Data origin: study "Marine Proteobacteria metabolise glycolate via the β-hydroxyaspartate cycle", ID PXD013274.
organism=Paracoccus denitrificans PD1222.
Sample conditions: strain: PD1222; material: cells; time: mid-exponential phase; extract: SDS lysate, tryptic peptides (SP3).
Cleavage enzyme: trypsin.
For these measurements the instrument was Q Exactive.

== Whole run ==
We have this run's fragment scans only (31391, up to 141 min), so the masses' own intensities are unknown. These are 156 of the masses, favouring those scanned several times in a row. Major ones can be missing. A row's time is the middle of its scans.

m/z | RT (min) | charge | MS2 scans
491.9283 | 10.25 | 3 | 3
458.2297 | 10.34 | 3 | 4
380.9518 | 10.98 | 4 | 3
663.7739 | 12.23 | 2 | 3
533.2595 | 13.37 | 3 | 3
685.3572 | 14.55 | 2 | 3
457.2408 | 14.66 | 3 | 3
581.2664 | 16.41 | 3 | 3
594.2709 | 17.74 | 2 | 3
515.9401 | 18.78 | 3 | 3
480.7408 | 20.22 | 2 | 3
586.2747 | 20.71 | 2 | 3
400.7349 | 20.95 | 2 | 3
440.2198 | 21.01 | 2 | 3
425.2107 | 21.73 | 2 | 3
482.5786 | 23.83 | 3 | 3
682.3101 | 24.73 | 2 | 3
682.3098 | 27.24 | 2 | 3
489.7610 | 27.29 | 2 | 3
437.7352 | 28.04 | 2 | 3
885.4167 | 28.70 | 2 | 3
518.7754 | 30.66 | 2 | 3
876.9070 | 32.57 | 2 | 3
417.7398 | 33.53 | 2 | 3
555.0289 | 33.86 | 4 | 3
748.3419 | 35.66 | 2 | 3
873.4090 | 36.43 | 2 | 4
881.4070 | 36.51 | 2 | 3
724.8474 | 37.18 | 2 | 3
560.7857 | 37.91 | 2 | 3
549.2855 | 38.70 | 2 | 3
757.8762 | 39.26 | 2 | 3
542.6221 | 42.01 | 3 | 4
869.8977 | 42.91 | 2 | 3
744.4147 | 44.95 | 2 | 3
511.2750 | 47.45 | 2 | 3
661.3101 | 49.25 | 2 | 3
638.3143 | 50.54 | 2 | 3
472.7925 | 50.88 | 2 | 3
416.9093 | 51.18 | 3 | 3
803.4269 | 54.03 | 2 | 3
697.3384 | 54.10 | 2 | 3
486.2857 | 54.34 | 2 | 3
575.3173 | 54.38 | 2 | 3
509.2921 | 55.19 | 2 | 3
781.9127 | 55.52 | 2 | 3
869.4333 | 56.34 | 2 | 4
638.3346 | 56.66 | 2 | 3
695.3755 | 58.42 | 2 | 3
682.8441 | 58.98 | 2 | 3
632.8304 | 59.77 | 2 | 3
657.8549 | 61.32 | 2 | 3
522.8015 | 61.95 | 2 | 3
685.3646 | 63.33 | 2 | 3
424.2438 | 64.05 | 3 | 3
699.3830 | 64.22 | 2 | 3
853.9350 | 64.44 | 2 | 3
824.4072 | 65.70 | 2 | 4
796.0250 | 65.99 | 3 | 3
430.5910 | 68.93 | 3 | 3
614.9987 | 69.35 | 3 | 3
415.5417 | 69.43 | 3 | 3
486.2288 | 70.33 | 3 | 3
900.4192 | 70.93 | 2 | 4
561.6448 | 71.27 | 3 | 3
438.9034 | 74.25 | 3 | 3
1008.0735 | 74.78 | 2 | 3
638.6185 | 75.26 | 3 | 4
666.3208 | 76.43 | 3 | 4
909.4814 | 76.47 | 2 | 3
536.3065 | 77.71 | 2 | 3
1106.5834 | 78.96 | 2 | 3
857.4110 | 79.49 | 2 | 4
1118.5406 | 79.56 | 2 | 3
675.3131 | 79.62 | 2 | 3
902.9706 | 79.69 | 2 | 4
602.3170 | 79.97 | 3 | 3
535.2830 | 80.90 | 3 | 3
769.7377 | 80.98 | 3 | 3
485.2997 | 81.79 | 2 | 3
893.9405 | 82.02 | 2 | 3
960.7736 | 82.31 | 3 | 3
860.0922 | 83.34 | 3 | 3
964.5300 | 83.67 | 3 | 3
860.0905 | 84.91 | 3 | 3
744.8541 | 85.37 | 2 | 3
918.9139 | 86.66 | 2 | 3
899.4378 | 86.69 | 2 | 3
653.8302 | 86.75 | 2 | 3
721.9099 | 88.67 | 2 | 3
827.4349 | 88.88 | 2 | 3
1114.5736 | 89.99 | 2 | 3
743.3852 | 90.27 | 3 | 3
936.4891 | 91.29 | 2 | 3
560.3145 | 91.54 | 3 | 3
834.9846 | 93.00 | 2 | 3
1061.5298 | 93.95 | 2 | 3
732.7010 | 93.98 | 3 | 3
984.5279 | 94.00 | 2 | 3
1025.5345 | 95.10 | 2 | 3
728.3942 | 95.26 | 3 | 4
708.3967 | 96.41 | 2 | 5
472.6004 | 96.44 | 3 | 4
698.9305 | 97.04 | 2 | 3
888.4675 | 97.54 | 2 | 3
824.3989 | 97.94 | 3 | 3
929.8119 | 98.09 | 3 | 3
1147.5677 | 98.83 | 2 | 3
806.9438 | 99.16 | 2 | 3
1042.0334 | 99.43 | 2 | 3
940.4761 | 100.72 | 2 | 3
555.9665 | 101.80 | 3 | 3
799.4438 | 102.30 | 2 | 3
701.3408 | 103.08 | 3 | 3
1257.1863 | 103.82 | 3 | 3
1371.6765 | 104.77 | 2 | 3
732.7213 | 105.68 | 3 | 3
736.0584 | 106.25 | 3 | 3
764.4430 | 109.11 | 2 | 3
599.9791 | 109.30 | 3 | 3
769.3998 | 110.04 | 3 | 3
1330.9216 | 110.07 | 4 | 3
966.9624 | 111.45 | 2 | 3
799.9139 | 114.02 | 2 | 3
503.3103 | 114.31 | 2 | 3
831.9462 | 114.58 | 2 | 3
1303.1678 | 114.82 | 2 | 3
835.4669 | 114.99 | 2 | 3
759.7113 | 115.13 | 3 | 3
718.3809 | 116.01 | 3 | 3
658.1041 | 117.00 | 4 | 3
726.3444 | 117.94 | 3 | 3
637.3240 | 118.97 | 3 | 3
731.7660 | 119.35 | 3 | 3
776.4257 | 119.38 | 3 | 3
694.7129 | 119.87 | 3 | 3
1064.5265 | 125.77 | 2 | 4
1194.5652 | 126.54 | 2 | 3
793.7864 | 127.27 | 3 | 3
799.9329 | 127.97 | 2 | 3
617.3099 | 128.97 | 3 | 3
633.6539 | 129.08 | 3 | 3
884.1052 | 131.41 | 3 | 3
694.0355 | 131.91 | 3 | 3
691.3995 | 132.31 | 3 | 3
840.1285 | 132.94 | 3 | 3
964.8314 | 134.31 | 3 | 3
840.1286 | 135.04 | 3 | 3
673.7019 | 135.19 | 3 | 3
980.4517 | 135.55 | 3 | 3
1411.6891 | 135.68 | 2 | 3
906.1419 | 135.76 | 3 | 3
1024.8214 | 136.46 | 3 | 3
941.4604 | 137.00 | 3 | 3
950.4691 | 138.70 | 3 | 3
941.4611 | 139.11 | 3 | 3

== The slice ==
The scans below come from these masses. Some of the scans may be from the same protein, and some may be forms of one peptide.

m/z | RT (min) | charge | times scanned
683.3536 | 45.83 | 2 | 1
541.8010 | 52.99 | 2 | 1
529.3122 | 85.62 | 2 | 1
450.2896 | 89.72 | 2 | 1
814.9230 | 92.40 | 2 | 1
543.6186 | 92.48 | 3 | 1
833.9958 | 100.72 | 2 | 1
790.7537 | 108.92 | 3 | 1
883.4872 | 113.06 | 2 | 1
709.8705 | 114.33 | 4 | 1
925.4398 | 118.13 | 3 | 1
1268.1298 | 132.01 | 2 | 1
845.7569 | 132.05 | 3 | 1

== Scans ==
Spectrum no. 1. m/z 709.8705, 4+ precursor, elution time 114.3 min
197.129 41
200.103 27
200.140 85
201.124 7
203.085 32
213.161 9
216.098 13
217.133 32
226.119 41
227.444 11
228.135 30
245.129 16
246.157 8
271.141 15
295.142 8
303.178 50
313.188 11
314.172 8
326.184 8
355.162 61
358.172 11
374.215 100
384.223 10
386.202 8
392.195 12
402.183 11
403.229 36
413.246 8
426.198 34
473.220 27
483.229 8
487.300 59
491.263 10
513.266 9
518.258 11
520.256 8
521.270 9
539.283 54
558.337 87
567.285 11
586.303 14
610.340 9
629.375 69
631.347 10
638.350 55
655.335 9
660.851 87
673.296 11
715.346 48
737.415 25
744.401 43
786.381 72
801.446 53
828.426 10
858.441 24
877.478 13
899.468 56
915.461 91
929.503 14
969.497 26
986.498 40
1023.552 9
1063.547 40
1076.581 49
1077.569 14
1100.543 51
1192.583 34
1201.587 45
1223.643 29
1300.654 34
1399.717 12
Candidate sequences:
* AMAGAALEALPGAEALVVTNAGNDAALAGAR, 0.99
Source protein: Hydroxypyruvate reductase (Pden_2195, A1B443)
Marked peaks: internal AGA = 200.103, internal VT = 201.124, b2 = 203.085, internal LV = 213.161, internal TN = 216.098, internal PGA = 226.119, y2 = 246.157, internal AGAA = 271.141, y3 = 303.178, internal GAAL = 313.188, internal ALE = 314.172, internal PGAE = 355.162, y4 = 374.215, internal VTNA = 386.202, b5 = 402.183, internal PGAEA = 426.198, b6 = 473.220, y5 = 487.300, internal PGAEAL = 539.283, y6 = 558.337, b7 = 586.303, y7 = 629.375, b8 = 715.346, y8 = 744.401, b9 = 786.381, y9 = 858.441, b10 = 899.468, y10 = 915.461, y21²⁺ = 969.497, y11 = 986.498, y12 = 1100.543, y13 = 1201.587, y14 = 1300.654, y15 = 1399.717

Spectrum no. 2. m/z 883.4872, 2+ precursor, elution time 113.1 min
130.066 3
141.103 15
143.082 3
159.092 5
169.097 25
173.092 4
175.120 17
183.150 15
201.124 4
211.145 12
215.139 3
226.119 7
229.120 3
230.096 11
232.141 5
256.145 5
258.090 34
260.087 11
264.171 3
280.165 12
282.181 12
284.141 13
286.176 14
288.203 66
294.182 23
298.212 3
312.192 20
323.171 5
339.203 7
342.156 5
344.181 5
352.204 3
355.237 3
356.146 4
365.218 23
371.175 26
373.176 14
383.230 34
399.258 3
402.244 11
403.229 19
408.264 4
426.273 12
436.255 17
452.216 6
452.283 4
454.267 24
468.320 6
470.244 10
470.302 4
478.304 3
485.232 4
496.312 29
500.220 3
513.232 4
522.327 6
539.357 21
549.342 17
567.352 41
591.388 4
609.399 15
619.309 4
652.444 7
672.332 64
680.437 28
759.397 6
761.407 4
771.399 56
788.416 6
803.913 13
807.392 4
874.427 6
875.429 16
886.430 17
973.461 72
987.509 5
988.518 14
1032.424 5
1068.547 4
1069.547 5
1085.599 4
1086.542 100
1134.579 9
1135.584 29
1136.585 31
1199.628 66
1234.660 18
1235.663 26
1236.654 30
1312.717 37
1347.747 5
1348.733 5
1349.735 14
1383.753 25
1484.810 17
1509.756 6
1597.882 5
Candidate sequences:
* APLTALILSDVPGDDLR, 0.99
Source protein: Hydroxypyruvate reductase (Pden_2195, A1B443)
Marked peaks: a2 = 141.103, b2 = 169.097, internal TA = 173.092, y1 = 175.120, internal PL-CO = 183.150, internal LS = 201.124, internal PL = 211.145, internal LT = 215.139, internal DL = 229.120, b3-H2O = 264.171, b3 = 282.181, internal LTA = 286.176, y2 = 288.203, internal PLT-H2O = 294.182, internal ALI = 298.212, internal PLT = 312.192, a4 = 355.237, b4-H2O = 365.218, b4 = 383.230, y3 = 403.229, a5 = 426.273, b5-H2O = 436.255, b5 = 454.267, internal PLTAL = 496.312, a6 = 539.357, b6-H2O = 549.342, b6 = 567.352, internal PLTALI = 609.399, a7 = 652.444, y6 = 672.332, b7 = 680.437, y7 = 771.399, y8 = 886.430, y9 = 973.461, y10 = 1086.542, y11 = 1199.628, y12 = 1312.717, y13 = 1383.753, y14 = 1484.810, y15 = 1597.882

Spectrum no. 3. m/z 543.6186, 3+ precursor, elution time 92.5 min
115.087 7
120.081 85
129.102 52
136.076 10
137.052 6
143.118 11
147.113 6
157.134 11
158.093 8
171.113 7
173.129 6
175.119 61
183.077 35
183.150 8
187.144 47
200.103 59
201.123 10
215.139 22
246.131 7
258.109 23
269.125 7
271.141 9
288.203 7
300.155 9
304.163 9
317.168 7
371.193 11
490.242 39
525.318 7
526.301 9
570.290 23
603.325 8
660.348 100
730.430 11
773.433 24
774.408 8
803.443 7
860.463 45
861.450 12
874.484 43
Candidate sequences:
* AQAADLAQSLGIWER, 0.99
Source protein: Hydroxypyruvate reductase (Pden_2195, A1B443)
Marked peaks: internal LG-CO = 143.118, y1-NH3 = 158.093, internal LG = 171.113, internal SL-CO = 173.129, y1 = 175.119, b2-NH3 = 183.077, b2 = 200.103, internal SL = 201.123, internal AAD = 258.109, b3 = 271.141, internal ADL = 300.155, y2 = 304.163, internal AADL = 371.193, y3 = 490.242, b6 = 570.290, y4 = 603.325, y5 = 660.348, y6 = 773.433, y7 = 860.463

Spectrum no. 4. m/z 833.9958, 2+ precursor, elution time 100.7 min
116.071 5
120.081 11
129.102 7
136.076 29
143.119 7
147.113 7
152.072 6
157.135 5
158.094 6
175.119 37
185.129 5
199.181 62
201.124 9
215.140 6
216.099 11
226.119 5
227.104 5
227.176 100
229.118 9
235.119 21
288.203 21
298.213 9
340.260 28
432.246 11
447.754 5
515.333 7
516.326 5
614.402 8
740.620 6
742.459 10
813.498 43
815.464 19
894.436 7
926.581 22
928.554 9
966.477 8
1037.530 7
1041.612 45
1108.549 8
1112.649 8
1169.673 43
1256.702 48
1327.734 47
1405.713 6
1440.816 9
Candidate sequences:
* LLLASGADIAQVNLIR, 0.99
Source protein: Hydroxypyruvate reductase (Pden_2195, A1B443)
Marked peaks: internal LA-CO = 157.135, y1-NH3 = 158.094, y1 = 175.119, internal LA = 185.129, a2 = 199.181, internal DI-CO = 201.124, internal ASG = 216.099, b2 = 227.176, internal DI = 229.118, y2 = 288.203, internal LLA = 298.213, b3 = 340.260, y4 = 515.333, y5 = 614.402, y6 = 742.459, y7 = 813.498, y8 = 926.581, y9 = 1041.612, y10 = 1112.649, y11 = 1169.673, y12 = 1256.702, y13 = 1327.734, y14 = 1440.816

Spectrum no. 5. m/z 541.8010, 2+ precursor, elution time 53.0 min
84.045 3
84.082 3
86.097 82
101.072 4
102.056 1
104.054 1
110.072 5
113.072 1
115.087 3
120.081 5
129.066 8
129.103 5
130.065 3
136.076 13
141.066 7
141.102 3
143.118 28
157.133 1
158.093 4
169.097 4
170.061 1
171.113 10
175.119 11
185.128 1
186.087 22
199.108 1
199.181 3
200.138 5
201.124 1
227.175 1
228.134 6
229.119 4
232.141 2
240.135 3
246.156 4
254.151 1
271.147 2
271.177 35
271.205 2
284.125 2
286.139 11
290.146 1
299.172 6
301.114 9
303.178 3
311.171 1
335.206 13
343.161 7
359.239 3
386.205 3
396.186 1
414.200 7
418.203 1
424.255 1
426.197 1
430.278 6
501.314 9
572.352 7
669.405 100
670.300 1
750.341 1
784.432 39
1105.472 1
Candidate sequences:
* AGGIDPAAALAR, 0.99
Source protein: Hydroxypyruvate reductase (Pden_2195, A1B443)
Marked peaks: Imm-L/I = 86.097, a2 = 101.072, b2 = 129.066, internal PA-CO = 141.102, internal GI-CO = 143.118, internal AL-CO = 157.133, a3 = 158.093, internal PA = 169.097, internal GI = 171.113, y1 = 175.119, internal AL = 185.128, b3 = 186.087, internal ID-CO = 201.124, internal GGI = 228.134, internal ID = 229.119, internal PAA = 240.135, y2 = 246.156, a4 = 271.177, internal DPA = 284.125, internal GID = 286.139, b4 = 299.172, internal PAAA = 311.171, y7²⁺ = 335.206, internal GGID = 343.161, y3 = 359.239, a5 = 386.205, b5-H2O = 396.186, b5 = 414.200, internal PAAAL = 424.255, y4 = 430.278, y5 = 501.314, y6 = 572.352, y7 = 669.405, y8 = 784.432

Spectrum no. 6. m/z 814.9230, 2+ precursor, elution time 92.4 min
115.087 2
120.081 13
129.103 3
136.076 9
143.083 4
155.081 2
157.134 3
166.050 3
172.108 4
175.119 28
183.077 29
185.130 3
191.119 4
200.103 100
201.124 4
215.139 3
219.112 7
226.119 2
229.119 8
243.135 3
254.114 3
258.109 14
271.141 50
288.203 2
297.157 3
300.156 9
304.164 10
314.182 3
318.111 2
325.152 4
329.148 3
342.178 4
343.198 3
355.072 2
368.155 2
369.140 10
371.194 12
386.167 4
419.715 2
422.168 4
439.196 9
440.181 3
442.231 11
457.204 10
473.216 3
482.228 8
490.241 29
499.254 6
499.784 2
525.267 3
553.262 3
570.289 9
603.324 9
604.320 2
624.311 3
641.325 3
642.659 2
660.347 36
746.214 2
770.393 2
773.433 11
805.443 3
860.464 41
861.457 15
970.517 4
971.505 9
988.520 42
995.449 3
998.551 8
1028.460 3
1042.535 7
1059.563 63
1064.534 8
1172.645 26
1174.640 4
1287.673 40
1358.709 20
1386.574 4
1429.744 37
Same neutral mass as scan 3, at another charge and at about the same time. Shared peaks include that scan's b6, y1, y2, y3, y4, y5, y6 and y7.
Candidate sequences:
* AQAADLAQSLGIWER, 0.99
Source protein: Hydroxypyruvate reductase (Pden_2195, A1B443)
Marked peaks: internal AA-CO = 115.087, internal AA = 143.083, internal LA-CO = 157.134, a2 = 172.108, y1 = 175.119, b2-NH3 = 183.077, internal LA = 185.130, b2 = 200.103, internal SL = 201.124, internal DL = 229.119, b3-NH3 = 254.114, internal AAD = 258.109, b3 = 271.141, internal ADL = 300.156, y2 = 304.164, a4 = 314.182, b4-NH3 = 325.152, b4 = 342.178, internal AADL = 371.194, internal QAAD = 386.167, b5-H2O = 439.196, b5-NH3 = 440.181, b5 = 457.204, y3-NH3 = 473.216, y3 = 490.241, b6-NH3 = 553.262, b6 = 570.289, y4 = 603.324, b7 = 641.325, y5 = 660.347, y14-H2O²⁺ = 770.393, y6 = 773.433, y7 = 860.464, y8-H2O = 970.517, y8-NH3 = 971.505, y8 = 988.520, y9-NH3 = 1042.535, y9 = 1059.563, y10 = 1172.645, y11 = 1287.673, y12 = 1358.709, y13 = 1429.744

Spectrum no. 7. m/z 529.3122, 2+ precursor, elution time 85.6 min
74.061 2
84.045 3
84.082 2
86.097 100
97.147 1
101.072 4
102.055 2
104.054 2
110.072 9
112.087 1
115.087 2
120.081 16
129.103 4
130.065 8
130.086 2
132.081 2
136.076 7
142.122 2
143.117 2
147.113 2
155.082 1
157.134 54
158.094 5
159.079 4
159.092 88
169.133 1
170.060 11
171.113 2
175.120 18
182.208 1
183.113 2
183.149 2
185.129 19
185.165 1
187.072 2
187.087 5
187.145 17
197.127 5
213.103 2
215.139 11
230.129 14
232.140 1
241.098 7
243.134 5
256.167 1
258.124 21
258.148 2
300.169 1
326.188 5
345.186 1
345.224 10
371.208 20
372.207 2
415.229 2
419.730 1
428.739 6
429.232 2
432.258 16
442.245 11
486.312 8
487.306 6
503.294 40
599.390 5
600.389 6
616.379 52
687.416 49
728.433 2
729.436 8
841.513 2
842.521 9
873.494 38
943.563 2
Candidate sequences:
* AIWALASGLR, 0.99
Source protein: Hydroxypyruvate reductase (Pden_2195, A1B443)
Marked peaks: Imm-L/I = 86.097, Imm-R-NH3 = 112.087, internal GL-CO = 143.117, a2 = 157.134, y1-NH3 = 158.094, Imm-W = 159.092, internal GL = 171.113, y1 = 175.120, b2 = 185.129, internal WA-CO = 230.129, internal ALA = 256.167, internal WA = 258.124, internal IW = 300.169, y3 = 345.224, b3 = 371.208, y4-NH3 = 415.229, y8-NH3²⁺ = 428.739, y4 = 432.258, b4 = 442.245, y5 = 503.294, y6 = 616.379, y7 = 687.416, y8 = 873.494

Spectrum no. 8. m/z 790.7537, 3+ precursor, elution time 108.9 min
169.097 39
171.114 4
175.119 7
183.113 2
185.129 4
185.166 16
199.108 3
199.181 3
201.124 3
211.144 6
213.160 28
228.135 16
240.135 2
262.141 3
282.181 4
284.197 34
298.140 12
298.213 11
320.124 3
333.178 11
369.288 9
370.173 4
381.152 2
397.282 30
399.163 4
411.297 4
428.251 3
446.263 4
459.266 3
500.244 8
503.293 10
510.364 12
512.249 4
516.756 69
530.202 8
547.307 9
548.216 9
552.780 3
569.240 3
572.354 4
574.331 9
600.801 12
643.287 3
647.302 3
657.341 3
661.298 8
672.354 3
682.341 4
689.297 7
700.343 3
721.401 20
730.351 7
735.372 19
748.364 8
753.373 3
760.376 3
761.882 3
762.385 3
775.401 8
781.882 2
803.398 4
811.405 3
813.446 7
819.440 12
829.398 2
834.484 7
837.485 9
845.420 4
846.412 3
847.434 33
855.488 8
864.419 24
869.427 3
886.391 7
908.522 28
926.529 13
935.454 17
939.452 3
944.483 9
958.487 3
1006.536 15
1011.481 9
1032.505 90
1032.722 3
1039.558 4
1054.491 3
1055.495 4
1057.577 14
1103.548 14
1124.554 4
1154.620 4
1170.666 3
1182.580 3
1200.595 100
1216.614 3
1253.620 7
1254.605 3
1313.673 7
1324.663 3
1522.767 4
Candidate sequences:
* VLALISGGGSAMLPAPAEGMTLADK, 0.99
Source protein: Hydroxypyruvate reductase (Pden_2195, A1B443)
Marked peaks: internal PA = 169.097, internal IS-H2O = 183.113, internal LA = 185.129, a2 = 185.166, internal IS = 201.124, internal LP = 211.144, b2 = 213.160, internal APA = 240.135, y2 = 262.141, internal LPA = 282.181, b3 = 284.197, internal PAE = 298.140, internal LAL = 298.213, y3 = 333.178, a4 = 369.288, b4 = 397.282, internal LALI = 411.297, y4-H2O = 428.251, y4 = 446.263, b5 = 510.364, y10²⁺ = 516.756, y5 = 547.307, y12²⁺ = 600.801, y13²⁺ = 657.341, y7 = 735.372, b10-H2O = 837.485, y8-H2O = 846.412, b10 = 855.488, y8 = 864.419, b11-H2O = 908.522, b11 = 926.529, y9 = 935.454, y10 = 1032.505, b12-H2O = 1039.558, b12 = 1057.577, y11 = 1103.548, b13 = 1170.666, y12-H2O = 1182.580, y12 = 1200.595, y13 = 1313.673

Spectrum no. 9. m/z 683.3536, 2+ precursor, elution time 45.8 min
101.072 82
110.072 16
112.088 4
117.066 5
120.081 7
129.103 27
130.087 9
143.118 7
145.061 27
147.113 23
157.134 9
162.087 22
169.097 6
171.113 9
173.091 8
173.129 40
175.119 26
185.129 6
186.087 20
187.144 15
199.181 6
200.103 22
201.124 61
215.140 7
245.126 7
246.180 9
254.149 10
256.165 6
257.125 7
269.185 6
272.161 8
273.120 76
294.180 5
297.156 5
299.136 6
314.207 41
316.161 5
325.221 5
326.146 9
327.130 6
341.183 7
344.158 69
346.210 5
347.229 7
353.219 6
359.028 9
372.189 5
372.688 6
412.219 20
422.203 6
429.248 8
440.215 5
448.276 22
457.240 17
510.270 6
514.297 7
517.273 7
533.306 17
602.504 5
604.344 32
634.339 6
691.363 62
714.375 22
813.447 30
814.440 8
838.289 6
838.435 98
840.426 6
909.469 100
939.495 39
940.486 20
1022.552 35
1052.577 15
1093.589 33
Candidate sequences:
* SGQALAFGGETTVK, 0.99
Source protein: Hydroxypyruvate reductase (Pden_2195, A1B443)
Marked peaks: Imm-Q = 101.072, a2 = 117.066, Imm-F = 120.081, y1-H2O = 129.103, y1-NH3 = 130.087, b2 = 145.061, y1 = 147.113, internal AL-CO = 157.134, internal TV-CO = 173.129, internal AL = 185.129, internal GQ = 186.087, internal QA = 200.103, internal TV = 201.124, a3 = 245.126, y2 = 246.180, internal ALA = 256.165, internal GQA = 257.125, b3 = 273.120, a4 = 316.161, b4-H2O = 326.146, b4-NH3 = 327.130, b4 = 344.158, y3 = 347.229, a5 = 429.248, b5-NH3 = 440.215, y4 = 448.276, b5 = 457.240, b6-H2O = 510.270, y6 = 634.339, y7 = 691.363, y8 = 838.435, y9 = 909.469, y10 = 1022.552, y11 = 1093.589

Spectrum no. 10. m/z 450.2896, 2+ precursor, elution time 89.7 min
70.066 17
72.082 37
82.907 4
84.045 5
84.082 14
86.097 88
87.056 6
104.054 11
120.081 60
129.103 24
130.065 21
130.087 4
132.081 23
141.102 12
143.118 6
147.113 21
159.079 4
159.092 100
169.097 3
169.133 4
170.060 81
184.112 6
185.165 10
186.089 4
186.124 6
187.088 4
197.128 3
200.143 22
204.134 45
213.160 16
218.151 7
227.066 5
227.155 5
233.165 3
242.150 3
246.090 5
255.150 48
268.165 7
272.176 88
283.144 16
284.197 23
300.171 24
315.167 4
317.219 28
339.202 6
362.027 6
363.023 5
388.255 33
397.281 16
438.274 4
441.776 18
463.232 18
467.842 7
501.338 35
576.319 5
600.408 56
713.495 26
Candidate sequences:
* WLVIALGK, 0.99
Source protein: Hydroxypyruvate reductase (Pden_2195, A1B443)
Marked peaks: Imm-V = 72.082, Imm-K-NH3 = 84.082, Imm-L/I = 86.097, y1-H2O = 129.103, y1-NH3 = 130.087, y1 = 147.113, Imm-W = 159.092, internal LV-CO = 185.165, y2-H2O = 186.124, y2 = 204.134, internal LV = 213.160, internal ALG = 242.150, a2 = 272.176, internal VIA = 284.197, b2 = 300.171, y3 = 317.219, y4 = 388.255, internal LVIA = 397.281, precursor-NH3²⁺ = 441.776, y5 = 501.338, y6 = 600.408, y7 = 713.495
Likely co-fragmented peptide: APVAVANFLMNAK/3 at m/z 449.25, with b2 = 169.097, y2 = 218.151, b3 = 268.165, b4 = 339.202, b5 = 438.274, y4 = 463.232, y5 = 576.319

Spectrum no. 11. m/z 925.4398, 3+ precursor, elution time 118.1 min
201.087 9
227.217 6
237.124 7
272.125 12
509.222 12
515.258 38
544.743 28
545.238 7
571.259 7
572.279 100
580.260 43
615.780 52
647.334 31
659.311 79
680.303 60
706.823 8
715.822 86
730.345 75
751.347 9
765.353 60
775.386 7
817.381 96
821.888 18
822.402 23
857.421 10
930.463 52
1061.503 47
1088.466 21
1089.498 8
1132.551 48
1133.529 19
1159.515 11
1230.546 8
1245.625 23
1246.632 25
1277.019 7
Candidate sequences:
* AGHPQPDADGAAAAEAVIAMLSASGPQDR, 0.99
Source protein: Hydroxypyruvate reductase (Pden_2195, A1B443)
Marked peaks: internal AE = 201.087, internal AAE = 272.125, b11²⁺ = 509.222, y4 = 515.258, b12²⁺ = 544.743, b6-NH3 = 571.259, y5 = 572.279, b13²⁺ = 580.260, b14²⁺ = 615.780, y6 = 659.311, b15²⁺ = 680.303, b16²⁺ = 715.822, y7 = 730.345, b17²⁺ = 765.353, y8 = 817.381, b18²⁺ = 821.888, b19²⁺ = 857.421, y9 = 930.463, y10 = 1061.503, b12 = 1088.466, y11 = 1132.551, y24-H2O²⁺ = 1133.529, b13 = 1159.515, b14 = 1230.546, y12 = 1245.625, y12 iso1 = 1246.632

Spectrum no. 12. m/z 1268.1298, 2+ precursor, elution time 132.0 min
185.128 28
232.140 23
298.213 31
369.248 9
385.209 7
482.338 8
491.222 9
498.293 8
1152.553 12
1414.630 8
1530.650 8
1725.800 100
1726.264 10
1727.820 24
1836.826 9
Candidate sequences:
* LALLAEAQPVDFDWAFASVGSDGR, 0.90
Source protein: Hydroxypyruvate reductase (Pden_2195, A1B443)
Marked peaks: b2 = 185.128, y2 = 232.140, b3 = 298.213, internal ALLA = 369.248, internal LAEA = 385.209, b5 = 482.338, y5 = 491.222, y11 = 1152.553, y13 = 1414.630, y16 = 1725.800, y17-NH3 = 1836.826

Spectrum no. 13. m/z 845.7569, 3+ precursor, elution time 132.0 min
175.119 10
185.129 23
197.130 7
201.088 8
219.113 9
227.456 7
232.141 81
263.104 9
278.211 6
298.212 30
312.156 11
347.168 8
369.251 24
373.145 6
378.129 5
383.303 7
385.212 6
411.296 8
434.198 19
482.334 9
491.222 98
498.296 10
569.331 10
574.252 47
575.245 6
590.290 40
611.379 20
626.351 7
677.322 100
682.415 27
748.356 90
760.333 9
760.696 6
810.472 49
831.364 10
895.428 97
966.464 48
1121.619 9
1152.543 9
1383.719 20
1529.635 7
The same neutral mass as scan 12, at another charge and at about the same time. The peaks in common include scan 12's b2, b3, b5, y2, y5 and y11.
Candidate sequences:
* LALLAEAQPVDFDWAFASVGSDGR, 0.99
Source protein: Hydroxypyruvate reductase (Pden_2195, A1B443)
Marked peaks: y1 = 175.119, b2 = 185.129, internal PV = 197.130, internal AE = 201.088, internal AF = 219.113, y2 = 232.141, internal DF = 263.104, b3 = 298.212, internal PVD = 312.156, y3 = 347.168, internal ALLA = 369.251, internal DFD = 378.129, a4 = 383.303, internal LAEA = 385.212, b4 = 411.296, y4 = 434.198, b5 = 482.334, y5 = 491.222, internal PVDFD = 574.252, y6 = 590.290, b6 = 611.379, y7 = 677.322, b7 = 682.415, y8 = 748.356, internal PVDFDW = 760.333, b8 = 810.472, y9 = 895.428, y10 = 966.464, b11 = 1121.619, y11 = 1152.543, b13 = 1383.719

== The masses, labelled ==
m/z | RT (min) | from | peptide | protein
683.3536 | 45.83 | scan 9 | SGQALAFGGETTVK | Hydroxypyruvate reductase (A1B443)
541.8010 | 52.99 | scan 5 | AGGIDPAAALAR | Hydroxypyruvate reductase (A1B443)
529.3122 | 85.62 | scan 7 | AIWALASGLR | Hydroxypyruvate reductase (A1B443)
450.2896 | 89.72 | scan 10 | WLVIALGK | Hydroxypyruvate reductase (A1B443)
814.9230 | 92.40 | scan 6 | AQAADLAQSLGIWER | Hydroxypyruvate reductase (A1B443)
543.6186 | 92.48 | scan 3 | AQAADLAQSLGIWER | Hydroxypyruvate reductase (A1B443)
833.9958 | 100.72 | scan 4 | LLLASGADIAQVNLIR | Hydroxypyruvate reductase (A1B443)
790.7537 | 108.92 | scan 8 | VLALISGGGSAMLPAPAEGMTLADK | Hydroxypyruvate reductase (A1B443)
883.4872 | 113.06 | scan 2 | APLTALILSDVPGDDLR | Hydroxypyruvate reductase (A1B443)
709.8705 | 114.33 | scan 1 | AMAGAALEALPGAEALVVTNAGNDAALAGAR | Hydroxypyruvate reductase (A1B443)
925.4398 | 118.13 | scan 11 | AGHPQPDADGAAAAEAVIAMLSASGPQDR | Hydroxypyruvate reductase (A1B443)
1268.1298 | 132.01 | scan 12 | LALLAEAQPVDFDWAFASVGSDGR | Hydroxypyruvate reductase (A1B443)
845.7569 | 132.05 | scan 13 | LALLAEAQPVDFDWAFASVGSDGR | Hydroxypyruvate reductase (A1B443)

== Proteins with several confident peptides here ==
- Scans 1, 2, 3, 4, 5, 6, 7, 8, 9, 10, 11, 12 and 13: 11 peptides of Hydroxypyruvate reductase (Pden_2195, A1B443). These scans cover residues 42-49, 53-83, 87-140, 146-161, 178-194, 209-223, 281-304, 321-344 and 365-376 of its 408 residues.